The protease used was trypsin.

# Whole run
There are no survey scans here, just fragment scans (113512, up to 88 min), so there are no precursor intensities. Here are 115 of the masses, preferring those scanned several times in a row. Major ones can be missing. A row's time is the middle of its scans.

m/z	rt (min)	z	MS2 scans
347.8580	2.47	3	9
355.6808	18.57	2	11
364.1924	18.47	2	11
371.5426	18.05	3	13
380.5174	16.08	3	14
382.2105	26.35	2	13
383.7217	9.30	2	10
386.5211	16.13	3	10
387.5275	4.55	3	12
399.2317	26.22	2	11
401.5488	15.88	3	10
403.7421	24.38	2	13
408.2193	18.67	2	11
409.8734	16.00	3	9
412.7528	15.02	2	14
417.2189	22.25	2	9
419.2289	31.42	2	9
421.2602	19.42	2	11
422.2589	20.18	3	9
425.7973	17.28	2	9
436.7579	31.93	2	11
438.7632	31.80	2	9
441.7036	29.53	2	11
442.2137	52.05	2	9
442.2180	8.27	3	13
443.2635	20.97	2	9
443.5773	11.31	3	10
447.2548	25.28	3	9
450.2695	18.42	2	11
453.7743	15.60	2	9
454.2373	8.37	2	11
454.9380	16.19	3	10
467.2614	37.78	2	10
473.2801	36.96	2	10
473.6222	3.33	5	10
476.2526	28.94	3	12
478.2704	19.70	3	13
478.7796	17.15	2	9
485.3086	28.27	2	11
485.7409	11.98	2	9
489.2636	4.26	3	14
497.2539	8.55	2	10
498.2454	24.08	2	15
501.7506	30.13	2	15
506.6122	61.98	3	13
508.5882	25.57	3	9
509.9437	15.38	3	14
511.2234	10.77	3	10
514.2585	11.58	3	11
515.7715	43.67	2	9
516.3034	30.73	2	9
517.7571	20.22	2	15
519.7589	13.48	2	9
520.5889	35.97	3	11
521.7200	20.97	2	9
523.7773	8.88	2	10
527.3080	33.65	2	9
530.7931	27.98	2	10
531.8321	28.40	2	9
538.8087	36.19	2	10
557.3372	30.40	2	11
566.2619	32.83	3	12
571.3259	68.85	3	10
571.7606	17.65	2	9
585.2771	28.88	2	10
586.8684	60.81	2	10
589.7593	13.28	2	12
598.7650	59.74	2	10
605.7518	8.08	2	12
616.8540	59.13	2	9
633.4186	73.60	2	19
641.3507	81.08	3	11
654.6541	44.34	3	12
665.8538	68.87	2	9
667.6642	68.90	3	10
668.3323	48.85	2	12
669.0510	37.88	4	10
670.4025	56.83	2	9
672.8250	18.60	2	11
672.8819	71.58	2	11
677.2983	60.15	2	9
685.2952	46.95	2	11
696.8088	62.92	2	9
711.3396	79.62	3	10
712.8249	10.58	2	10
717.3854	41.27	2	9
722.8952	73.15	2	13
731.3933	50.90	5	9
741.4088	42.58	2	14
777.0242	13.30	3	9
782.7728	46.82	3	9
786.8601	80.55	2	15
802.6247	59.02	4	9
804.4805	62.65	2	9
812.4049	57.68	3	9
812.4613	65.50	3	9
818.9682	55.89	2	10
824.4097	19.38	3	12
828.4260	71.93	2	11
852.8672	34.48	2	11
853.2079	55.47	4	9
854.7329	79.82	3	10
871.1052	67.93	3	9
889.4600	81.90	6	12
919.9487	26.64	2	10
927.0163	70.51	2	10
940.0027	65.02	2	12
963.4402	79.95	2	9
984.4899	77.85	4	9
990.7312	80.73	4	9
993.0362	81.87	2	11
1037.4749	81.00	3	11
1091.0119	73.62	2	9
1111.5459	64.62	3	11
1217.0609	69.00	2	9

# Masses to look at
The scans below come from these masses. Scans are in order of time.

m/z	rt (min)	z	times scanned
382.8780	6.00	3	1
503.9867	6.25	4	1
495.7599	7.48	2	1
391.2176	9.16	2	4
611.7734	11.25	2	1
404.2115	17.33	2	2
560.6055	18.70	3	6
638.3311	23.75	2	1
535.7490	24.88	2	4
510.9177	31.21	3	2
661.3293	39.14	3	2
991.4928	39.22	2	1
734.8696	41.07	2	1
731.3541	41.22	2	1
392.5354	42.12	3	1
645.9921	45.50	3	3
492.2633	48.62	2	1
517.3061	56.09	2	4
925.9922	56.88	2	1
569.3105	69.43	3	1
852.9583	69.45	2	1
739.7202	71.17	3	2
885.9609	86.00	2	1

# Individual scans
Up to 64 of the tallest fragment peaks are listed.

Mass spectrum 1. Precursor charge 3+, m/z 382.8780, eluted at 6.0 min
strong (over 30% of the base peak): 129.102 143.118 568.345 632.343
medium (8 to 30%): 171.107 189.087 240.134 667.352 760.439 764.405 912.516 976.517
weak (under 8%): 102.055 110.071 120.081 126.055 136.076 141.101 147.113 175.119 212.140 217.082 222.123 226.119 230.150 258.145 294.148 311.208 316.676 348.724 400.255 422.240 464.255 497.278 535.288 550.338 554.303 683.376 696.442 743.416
Fragment matches:
imm(E): 102.06
y1-18: 129.10
a2: 143.12
y1: 147.11
int. SE-28: 189.09
int. SE: 217.08
int. PAG: 226.12
a3: 230.15
b3-18: 240.13
b3: 258.15
y2: 294.15
y6^2: 316.68
y4-64: 400.26
y4: 464.26
y5: 535.29
y6-64: 568.35
y6: 632.34
b7: 683.38
y7-64: 696.44
y7-17: 743.42
y7: 760.44
y9-64: 912.52
y9: 976.52
Hits:
  GLSEKPAGLM(ox)K - confident, 99%

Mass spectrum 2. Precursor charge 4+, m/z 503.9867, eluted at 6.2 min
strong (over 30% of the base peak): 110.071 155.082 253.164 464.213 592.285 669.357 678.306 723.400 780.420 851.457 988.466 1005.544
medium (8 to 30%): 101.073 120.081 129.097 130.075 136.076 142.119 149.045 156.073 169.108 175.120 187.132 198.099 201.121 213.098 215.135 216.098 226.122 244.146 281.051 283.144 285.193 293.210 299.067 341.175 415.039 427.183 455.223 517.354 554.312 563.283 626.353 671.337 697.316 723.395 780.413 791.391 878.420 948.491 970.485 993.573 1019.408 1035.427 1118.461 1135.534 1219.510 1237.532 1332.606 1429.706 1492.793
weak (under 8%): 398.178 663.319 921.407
Fragment matches:
imm(H): 110.07
y2: 213.10
b2: 215.14
y4: 398.18
y6: 592.29
y7: 663.32
y9: 878.42
b10: 1135.53
b12-18: 1332.61
Hits:
  LTVASHEEMHNTAPPGQGH - fairly confident, 90%

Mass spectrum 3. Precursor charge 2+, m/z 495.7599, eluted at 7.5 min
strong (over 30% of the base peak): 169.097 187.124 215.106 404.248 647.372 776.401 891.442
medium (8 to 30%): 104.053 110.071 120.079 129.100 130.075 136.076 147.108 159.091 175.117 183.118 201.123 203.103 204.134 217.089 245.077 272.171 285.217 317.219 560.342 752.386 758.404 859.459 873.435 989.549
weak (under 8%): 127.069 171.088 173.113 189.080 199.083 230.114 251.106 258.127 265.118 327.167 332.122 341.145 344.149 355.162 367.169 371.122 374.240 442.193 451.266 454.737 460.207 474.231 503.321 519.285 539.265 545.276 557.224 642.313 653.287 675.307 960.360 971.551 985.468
Fragment matches:
int. SI: 201.12
y2: 204.13
b2: 215.11
int. DE: 245.08
y3: 317.22
b3: 344.15
y4: 404.25
y5: 503.32
y6: 560.34
y7: 647.37
y8-18: 758.40
y9-18: 873.44
y9: 891.44
Hits:
  VDESGVSIGK - confident, 99%

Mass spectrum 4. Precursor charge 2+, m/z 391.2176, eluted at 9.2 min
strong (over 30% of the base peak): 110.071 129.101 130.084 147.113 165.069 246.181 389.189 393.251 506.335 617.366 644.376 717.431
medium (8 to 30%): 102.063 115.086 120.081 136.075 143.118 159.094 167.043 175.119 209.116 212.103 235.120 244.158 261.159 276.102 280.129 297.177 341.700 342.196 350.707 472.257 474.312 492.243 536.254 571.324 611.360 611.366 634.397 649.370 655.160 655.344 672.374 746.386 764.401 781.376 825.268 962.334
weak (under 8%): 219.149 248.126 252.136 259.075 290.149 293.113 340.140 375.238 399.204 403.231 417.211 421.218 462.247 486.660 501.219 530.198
Fragment matches: nothing assigned
Hits: unidentified

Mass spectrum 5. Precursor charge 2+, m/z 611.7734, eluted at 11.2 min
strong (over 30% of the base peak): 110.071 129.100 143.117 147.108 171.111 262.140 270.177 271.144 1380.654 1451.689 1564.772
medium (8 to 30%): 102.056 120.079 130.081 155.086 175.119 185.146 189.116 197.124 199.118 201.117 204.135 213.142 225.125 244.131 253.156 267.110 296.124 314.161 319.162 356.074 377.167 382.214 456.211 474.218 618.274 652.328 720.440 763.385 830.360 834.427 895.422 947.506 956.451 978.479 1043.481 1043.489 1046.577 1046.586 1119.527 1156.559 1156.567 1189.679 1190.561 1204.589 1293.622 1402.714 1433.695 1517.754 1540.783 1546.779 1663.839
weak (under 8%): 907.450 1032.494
Fragment matches:
imm(E): 102.06
imm(H): 110.07
imm(F): 120.08
y2-18: 244.13
y2: 262.14
b2: 267.11
y3: 377.17
y8: 956.45
Hits:
  HEMIFSTDDK - doubtful, 35%

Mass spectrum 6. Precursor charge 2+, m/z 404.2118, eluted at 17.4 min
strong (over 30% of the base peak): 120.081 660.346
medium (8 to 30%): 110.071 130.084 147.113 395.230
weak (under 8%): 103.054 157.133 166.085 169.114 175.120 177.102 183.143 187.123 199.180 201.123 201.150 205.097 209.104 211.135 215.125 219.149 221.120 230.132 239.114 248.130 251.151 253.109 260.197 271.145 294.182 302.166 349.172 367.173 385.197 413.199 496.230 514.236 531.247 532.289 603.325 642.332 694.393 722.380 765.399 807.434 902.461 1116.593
Fragment matches:
imm(H): 110.07
imm(F): 120.08
y1-17: 130.08
y1: 147.11
a2: 177.10
b2: 205.10
int. AH: 209.10
int. HT: 239.11
y2: 294.18
y5^2: 302.17
int. GAHT: 367.17
a4: 385.20
y3: 395.23
b4: 413.20
b5-18: 496.23
b5: 514.24
y4: 532.29
y5: 603.33
y6-18: 642.33
y6: 660.35
Hits:
  FGAHTFK - confident, 99%

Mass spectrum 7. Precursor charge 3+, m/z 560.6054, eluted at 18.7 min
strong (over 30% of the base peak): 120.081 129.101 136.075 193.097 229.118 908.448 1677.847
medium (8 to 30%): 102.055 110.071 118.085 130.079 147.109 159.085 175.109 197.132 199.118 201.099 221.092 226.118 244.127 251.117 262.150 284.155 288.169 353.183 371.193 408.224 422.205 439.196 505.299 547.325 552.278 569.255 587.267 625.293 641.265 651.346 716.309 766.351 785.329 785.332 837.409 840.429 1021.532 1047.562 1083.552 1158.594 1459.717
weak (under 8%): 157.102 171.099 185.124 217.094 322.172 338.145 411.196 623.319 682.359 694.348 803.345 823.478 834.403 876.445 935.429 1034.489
Fragment matches:
imm(E): 102.06
imm(H): 110.07
imm(F): 120.08
imm(Y): 136.08
a2: 193.10
b2: 221.09
y2-17: 244.13
int. IAAD: 371.19
y3: 408.22
b8^2: 422.21
int. ETAH: 439.20
b12^2: 587.27
b6-18: 641.27
y6: 651.35
y8: 837.41
y9: 908.45
y10: 1021.53
y11: 1158.59
y14: 1459.72
Hits:
  GYETAHIAADGSVFNK - tentative, 55%
  GYTEAHIAADGSVFNK - doubtful, 35%
More than one peptide fits the precursor and some of the fragments.

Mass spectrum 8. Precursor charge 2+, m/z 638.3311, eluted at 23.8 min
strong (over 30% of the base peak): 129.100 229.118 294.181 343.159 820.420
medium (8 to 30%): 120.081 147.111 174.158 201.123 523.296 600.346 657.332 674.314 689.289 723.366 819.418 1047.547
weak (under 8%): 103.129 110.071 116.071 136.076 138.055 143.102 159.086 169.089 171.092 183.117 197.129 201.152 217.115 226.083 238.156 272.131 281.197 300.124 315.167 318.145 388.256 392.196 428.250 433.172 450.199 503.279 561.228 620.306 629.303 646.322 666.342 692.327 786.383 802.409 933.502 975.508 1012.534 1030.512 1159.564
Fragment matches:
y1-18: 129.10
imm(Y): 136.08
y1: 147.11
a2: 201.12
b2: 229.12
a3: 315.17
int. PGY: 318.15
b3: 343.16
y3: 388.26
int. PGYD: 433.17
y4: 503.28
int. PGYDQ: 561.23
y5: 666.34
int. PGYDQL: 674.31
y6: 723.37
y7-18: 802.41
y7: 820.42
y8: 933.50
y9-17: 1030.51
y9: 1047.55
y10-17: 1159.56
Hits:
  VENLPGYDQLK - confident, 99%

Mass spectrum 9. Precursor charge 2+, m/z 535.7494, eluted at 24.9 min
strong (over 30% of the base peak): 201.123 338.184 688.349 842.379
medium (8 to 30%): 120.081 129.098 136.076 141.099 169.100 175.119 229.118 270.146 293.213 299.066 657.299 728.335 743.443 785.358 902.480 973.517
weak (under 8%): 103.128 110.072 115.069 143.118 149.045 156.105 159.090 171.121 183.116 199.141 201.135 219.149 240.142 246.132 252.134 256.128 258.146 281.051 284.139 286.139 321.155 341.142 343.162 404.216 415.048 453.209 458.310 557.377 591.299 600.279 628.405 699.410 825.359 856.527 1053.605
Fragment matches:
imm(F): 120.08
imm(Y): 136.08
y1: 175.12
a2: 201.12
b2: 229.12
a3: 258.15
b3: 286.14
y2-17: 321.16
y2: 338.18
b4: 343.16
y3: 453.21
y4: 600.28
y5: 657.30
y6: 728.34
y7: 785.36
y8-17: 825.36
y8: 842.38
Hits:
  DLGGAGFDYR - confident, 99%

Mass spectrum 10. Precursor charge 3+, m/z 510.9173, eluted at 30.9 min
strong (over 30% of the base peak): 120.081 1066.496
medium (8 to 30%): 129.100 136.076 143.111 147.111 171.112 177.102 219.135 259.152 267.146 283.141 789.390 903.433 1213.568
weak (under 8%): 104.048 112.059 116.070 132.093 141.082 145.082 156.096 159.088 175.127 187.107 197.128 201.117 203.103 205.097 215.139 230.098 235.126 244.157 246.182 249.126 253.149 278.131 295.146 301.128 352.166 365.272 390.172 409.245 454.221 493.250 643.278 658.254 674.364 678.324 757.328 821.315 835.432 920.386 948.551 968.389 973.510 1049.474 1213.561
Fragment matches:
imm(F): 120.08
imm(Y): 136.08
y1: 147.11
b2: 171.11
int. GF-28: 177.10
int. GF: 205.10
y2: 246.18
int. FF: 295.15
int. HY: 301.13
int. GFF: 352.17
y3: 409.25
y5: 674.36
y6: 789.39
y7: 903.43
y8-17: 1049.47
y8: 1066.50
y9: 1213.56
Hits:
  LGFFYNDQHYVK - confident, 99%

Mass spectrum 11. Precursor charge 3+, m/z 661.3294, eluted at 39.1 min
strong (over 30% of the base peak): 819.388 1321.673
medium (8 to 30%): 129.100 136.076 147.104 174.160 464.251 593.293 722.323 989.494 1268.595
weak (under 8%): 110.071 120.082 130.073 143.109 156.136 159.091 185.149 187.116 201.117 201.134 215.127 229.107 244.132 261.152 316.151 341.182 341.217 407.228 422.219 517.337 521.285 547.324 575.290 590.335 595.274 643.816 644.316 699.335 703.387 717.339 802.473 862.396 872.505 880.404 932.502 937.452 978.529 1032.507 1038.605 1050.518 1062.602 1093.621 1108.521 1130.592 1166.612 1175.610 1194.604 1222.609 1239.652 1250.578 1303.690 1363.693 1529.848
Fragment matches:
imm(Y): 136.08
y3: 407.23
y4: 464.25
y5-18: 575.29
y5: 593.29
b7-18: 699.34
b7: 717.34
y7: 819.39
b8-18: 862.40
b8: 880.40
y9: 989.49
b10-18: 1032.51
b10: 1050.52
Hits:
  LSATQSEYLGIPEEGPYK - confident, 99%

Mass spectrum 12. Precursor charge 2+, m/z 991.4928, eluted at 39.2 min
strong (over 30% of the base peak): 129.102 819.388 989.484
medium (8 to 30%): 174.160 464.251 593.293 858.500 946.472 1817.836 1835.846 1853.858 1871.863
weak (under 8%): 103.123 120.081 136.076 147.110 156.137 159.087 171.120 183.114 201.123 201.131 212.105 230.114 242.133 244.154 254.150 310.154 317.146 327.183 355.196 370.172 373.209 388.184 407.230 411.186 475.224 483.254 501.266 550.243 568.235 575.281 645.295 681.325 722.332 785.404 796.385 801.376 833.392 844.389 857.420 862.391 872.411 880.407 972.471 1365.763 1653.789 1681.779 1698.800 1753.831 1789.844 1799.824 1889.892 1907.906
Same neutral mass as scan 11, in a different charge state and at about the same time. The peaks in common include that scan's b8, y3, y4, y5, y7 and y9.
Fragment matches:
y1-18: 129.10
imm(Y): 136.08
y1: 147.11
b2-18: 183.11
b2: 201.12
int. TQ-18: 212.11
int. TQ: 230.11
b3-18: 254.15
int. TQS: 317.15
b4-18: 355.20
b4: 373.21
int. SATQ: 388.18
y3: 407.23
y4: 464.25
b5-18: 483.25
b5: 501.27
y5-18: 575.28
y5: 593.29
y6: 722.33
y14-18^2: 796.39
y7-18: 801.38
y7: 819.39
b8-18: 862.39
b8: 880.41
y9-17: 972.47
y9: 989.48
b17-18: 1817.84
b17: 1835.85
Hits:
  LSATQSEYLGIPEEGPYK - confident, 99%

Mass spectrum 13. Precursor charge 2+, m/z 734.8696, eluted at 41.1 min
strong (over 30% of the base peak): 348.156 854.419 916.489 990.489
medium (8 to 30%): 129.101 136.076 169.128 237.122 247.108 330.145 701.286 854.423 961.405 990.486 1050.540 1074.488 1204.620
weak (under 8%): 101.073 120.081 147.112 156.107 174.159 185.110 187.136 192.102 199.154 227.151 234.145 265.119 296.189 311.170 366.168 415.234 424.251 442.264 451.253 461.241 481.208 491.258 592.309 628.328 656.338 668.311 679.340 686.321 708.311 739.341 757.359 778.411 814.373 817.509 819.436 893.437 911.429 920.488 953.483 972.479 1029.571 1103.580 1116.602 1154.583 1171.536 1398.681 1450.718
Fragment matches:
y1-18: 129.10
imm(Y): 136.08
y1: 147.11
y2: 234.15
a2: 237.12
b2-18: 247.11
b2: 265.12
b3-18: 348.16
b3: 366.17
b4-18: 461.24
y4: 491.26
y5: 592.31
y6: 679.34
y7: 778.41
y8: 893.44
y9-18: 972.48
y9: 990.49
y10: 1103.58
y11: 1204.62
Hits:
  YTTIPDVSTWASK - confident, 99%

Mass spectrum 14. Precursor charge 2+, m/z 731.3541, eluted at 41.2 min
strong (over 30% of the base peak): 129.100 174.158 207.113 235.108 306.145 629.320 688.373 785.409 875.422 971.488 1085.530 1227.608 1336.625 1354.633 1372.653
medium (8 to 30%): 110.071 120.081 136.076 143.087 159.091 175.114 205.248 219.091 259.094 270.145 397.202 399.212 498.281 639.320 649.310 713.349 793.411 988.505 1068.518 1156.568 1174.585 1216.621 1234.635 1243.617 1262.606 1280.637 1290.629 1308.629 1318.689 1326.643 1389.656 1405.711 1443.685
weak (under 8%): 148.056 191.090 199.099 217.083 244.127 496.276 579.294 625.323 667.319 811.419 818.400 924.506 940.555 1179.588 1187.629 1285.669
Fragment matches:
imm(H): 110.07
imm(F): 120.08
imm(W): 159.09
a2: 207.11
b2: 235.11
b3: 306.15
y3: 399.21
y4: 498.28
y5: 629.32
y7: 785.41
y8: 971.49
y9: 1085.53
y10: 1156.57
y11: 1227.61
Hits:
  SFAANWGVMVSHR - confident, 99%

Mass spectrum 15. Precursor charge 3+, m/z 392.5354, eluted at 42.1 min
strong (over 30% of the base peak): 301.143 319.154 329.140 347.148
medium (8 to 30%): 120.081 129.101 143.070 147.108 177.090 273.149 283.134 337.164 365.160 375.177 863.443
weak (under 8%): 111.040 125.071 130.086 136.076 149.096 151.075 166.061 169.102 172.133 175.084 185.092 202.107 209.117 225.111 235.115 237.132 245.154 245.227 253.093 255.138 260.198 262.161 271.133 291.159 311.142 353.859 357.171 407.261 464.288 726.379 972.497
Fragment matches:
imm(F): 120.08
y1-18: 129.10
y1-17: 130.09
a2: 185.09
b4^2: 225.11
y2: 260.20
b6-18^2: 347.15
y9^3: 353.86
y3: 407.26
y4: 464.29
y6: 726.38
y7: 863.44
Hits:
  DPVHDFGFLK picked at isotope +1 - confident, 99%

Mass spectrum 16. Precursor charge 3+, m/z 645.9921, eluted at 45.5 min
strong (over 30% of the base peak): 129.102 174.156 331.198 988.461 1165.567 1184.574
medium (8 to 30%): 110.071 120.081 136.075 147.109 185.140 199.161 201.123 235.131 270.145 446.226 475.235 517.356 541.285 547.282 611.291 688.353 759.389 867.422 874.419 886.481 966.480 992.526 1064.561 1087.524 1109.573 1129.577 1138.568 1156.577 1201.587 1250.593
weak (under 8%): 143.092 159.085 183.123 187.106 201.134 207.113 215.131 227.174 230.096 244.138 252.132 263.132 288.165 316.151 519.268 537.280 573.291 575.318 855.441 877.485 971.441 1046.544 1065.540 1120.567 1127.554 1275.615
Fragment matches:
imm(H): 110.07
imm(F): 120.08
imm(Y): 136.08
b2: 201.12
b3-18: 270.15
y5: 541.29
y6: 688.35
y7: 759.39
y8: 874.42
y9-17: 971.44
y9: 988.46
y10: 1087.52
y11: 1250.59
Hits:
  LSSLADVYVNDAFGTAHR - fairly confident, 90%

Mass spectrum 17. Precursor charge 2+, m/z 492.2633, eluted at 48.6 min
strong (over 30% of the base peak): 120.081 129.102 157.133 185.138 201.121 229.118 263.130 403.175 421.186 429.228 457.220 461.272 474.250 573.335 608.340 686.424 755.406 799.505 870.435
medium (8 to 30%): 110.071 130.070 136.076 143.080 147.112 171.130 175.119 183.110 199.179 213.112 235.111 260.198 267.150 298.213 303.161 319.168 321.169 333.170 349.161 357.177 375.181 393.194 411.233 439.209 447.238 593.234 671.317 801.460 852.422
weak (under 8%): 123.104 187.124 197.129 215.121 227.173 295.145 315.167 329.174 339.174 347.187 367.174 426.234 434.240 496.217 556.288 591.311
Fragment matches:
imm(F): 120.08
y1-18: 129.10
y1: 147.11
a2: 201.12
b2: 229.12
y2: 260.20
int. SNL: 315.17
y4: 461.27
int. FFSN: 496.22
y5-17: 591.31
y5: 608.34
y6: 755.41
y7-18: 852.42
y7: 870.44
Hits:
  IDFFSNLK - confident, 99%

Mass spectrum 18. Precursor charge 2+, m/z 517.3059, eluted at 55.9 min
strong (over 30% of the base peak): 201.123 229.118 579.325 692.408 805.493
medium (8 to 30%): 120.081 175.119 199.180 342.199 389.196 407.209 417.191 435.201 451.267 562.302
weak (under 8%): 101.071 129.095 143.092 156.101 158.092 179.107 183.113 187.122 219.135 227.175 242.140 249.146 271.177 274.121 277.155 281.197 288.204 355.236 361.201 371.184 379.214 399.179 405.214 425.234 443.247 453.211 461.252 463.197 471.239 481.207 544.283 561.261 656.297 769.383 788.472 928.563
Fragment matches:
imm(Q): 101.07
y1-17: 158.09
y1: 175.12
int. IL-28: 199.18
a2: 201.12
int. IL: 227.18
b2: 229.12
y2-17: 271.18
int. YL: 277.16
y2: 288.20
b3: 342.20
int. LLQ: 355.24
int. LQY: 405.21
y3: 451.27
y4-17: 562.30
y4: 579.33
y5: 692.41
y6-17: 788.47
y6: 805.49
Hits:
  DILLQYLR - confident, 99%

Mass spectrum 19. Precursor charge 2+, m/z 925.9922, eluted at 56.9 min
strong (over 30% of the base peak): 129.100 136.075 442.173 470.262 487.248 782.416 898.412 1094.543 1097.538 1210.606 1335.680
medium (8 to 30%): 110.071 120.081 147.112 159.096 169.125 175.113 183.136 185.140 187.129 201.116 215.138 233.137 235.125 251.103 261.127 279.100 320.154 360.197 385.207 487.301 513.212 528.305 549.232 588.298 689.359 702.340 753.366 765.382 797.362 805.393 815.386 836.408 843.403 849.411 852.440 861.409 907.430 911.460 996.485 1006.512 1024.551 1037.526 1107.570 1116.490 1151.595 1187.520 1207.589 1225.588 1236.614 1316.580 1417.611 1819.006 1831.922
Fragment matches:
imm(F): 120.08
y1: 147.11
b2: 261.13
b3: 360.20
y6: 689.36
y7: 836.41
y9: 1006.51
y10: 1107.57
y11: 1236.61
y12: 1335.68
Hits:
  M(ox)LVGVVETGLFIDNAEK - fairly confident, 85%

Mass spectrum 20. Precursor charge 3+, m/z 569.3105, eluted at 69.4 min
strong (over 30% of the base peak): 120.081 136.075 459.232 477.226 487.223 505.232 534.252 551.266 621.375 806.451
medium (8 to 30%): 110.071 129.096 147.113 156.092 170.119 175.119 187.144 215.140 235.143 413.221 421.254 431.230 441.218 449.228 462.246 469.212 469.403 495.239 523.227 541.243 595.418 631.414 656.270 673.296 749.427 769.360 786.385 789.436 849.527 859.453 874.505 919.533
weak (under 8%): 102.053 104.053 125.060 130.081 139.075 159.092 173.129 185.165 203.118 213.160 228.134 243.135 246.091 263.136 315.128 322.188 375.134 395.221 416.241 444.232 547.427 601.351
Fragment matches:
imm(M): 104.05
imm(F): 120.08
y1: 175.12
b2: 246.09
int. NEA: 315.13
y2: 322.19
b3: 375.13
y7-17^2: 395.22
y3: 421.25
b5-18: 541.24
y5: 621.38
b6-17: 656.27
b6: 673.30
y6: 749.43
b7-17: 769.36
b7: 786.39
y7-17: 789.44
y7: 806.45
y8: 919.53
Hits:
  MNEALNLLGQSIVFR picked at isotope +1 - confident, 99%

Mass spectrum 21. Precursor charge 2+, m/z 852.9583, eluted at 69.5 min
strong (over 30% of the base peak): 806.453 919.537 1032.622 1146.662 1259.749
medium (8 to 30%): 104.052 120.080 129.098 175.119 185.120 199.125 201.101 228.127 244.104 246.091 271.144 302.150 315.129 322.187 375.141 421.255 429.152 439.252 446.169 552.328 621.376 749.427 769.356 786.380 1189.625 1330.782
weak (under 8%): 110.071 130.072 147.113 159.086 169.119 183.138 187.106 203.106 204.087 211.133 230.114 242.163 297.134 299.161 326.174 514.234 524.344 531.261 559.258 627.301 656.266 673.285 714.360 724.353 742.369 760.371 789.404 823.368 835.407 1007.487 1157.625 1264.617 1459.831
Fragment matches:
imm(M): 104.05
imm(F): 120.08
y1: 175.12
b2: 246.09
int. NEA: 315.13
y2: 322.19
y3: 421.26
b4: 446.17
a5: 531.26
b5: 559.26
y5: 621.38
b6-17: 656.27
y6: 749.43
b7-17: 769.36
b7: 786.38
y7: 806.45
y8: 919.54
y9: 1032.62
y10: 1146.66
y11: 1259.75
y12: 1330.78
y13: 1459.83
Hits:
  MNEALNLLGQSIVFR - confident, 99%

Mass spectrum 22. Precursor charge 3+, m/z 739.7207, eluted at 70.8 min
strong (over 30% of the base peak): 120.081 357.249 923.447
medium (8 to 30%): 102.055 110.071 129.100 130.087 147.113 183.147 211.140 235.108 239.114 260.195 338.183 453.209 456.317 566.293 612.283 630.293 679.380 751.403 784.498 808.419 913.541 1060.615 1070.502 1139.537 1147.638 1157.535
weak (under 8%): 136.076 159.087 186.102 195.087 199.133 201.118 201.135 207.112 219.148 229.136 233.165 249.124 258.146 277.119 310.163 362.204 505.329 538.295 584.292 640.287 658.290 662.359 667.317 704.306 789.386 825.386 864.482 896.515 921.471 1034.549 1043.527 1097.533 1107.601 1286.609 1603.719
Fragment matches:
imm(E): 102.06
imm(H): 110.07
imm(F): 120.08
y1-17: 130.09
y1: 147.11
int. FS-28: 207.11
int. FS: 235.11
b2: 239.11
int. FE-28: 249.12
y2: 260.20
int. FE: 277.12
b3: 338.18
y3: 357.25
b4: 453.21
y4: 456.32
a5: 538.30
b5: 566.29
b6: 679.38
y7: 784.50
b7: 808.42
y8-17: 896.52
y8: 913.54
b8: 923.45
y9: 1060.62
b10-18: 1139.54
y10: 1147.64
b11-18: 1286.61
Hits:
  THVDILEDFSFENTIVPLK - confident, 99%

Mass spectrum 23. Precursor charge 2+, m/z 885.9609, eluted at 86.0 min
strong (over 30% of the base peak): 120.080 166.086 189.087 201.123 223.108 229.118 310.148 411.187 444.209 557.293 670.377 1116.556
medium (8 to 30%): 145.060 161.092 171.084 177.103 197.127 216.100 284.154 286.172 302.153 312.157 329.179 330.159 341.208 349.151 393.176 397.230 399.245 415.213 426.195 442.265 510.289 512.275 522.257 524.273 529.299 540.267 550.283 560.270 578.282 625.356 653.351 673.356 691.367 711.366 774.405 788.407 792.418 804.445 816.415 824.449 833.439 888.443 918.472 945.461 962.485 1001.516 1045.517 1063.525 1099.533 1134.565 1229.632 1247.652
Fragment matches:
imm(F): 120.08
int. SG: 145.06
int. TS-28: 161.09
y1: 166.09
int. TS: 189.09
a2: 201.12
int. TN: 216.10
y2: 223.11
b2: 229.12
b3-18: 312.16
int. LTN: 329.18
y4-18: 393.18
y4: 411.19
b4-18: 426.20
int. LTNL: 442.27
b4: 444.21
y5: 524.27
a5: 529.30
b5-17: 540.27
b5: 557.29
b6-17: 653.35
b6: 670.38
b7-17: 816.42
b7: 833.44
b8-17: 945.46
b8: 962.49
b9-18: 1045.52
b9: 1063.53
b10-18: 1116.56
b10: 1134.57
b11-18: 1229.63
b11: 1247.65
Hits:
  DLTNLLYETALLTSGF - confident, 99%

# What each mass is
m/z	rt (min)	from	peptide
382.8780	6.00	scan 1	GLSEKPAGLM(ox)K
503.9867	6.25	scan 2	LTVASHEEMHNTAPPGQGH
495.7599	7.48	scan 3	VDESGVSIGK
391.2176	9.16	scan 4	unassigned
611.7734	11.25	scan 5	HEMIFSTDDK (only a guess)
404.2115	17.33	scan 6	FGAHTFK
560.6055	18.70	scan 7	GYETAHIAADGSVFNK (uncertain)
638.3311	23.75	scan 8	VENLPGYDQLK
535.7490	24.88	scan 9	DLGGAGFDYR
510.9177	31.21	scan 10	LGFFYNDQHYVK
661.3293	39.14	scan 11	LSATQSEYLGIPEEGPYK
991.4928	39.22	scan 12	LSATQSEYLGIPEEGPYK
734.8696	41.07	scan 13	YTTIPDVSTWASK
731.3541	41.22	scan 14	SFAANWGVMVSHR
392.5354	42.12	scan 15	DPVHDFGFLK picked at isotope +1
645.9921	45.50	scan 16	LSSLADVYVNDAFGTAHR
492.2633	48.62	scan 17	IDFFSNLK
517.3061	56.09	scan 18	DILLQYLR
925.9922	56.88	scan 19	M(ox)LVGVVETGLFIDNAEK
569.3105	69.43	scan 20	MNEALNLLGQSIVFR picked at isotope +1
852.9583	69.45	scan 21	MNEALNLLGQSIVFR
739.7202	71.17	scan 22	THVDILEDFSFENTIVPLK
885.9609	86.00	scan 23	DLTNLLYETALLTSGF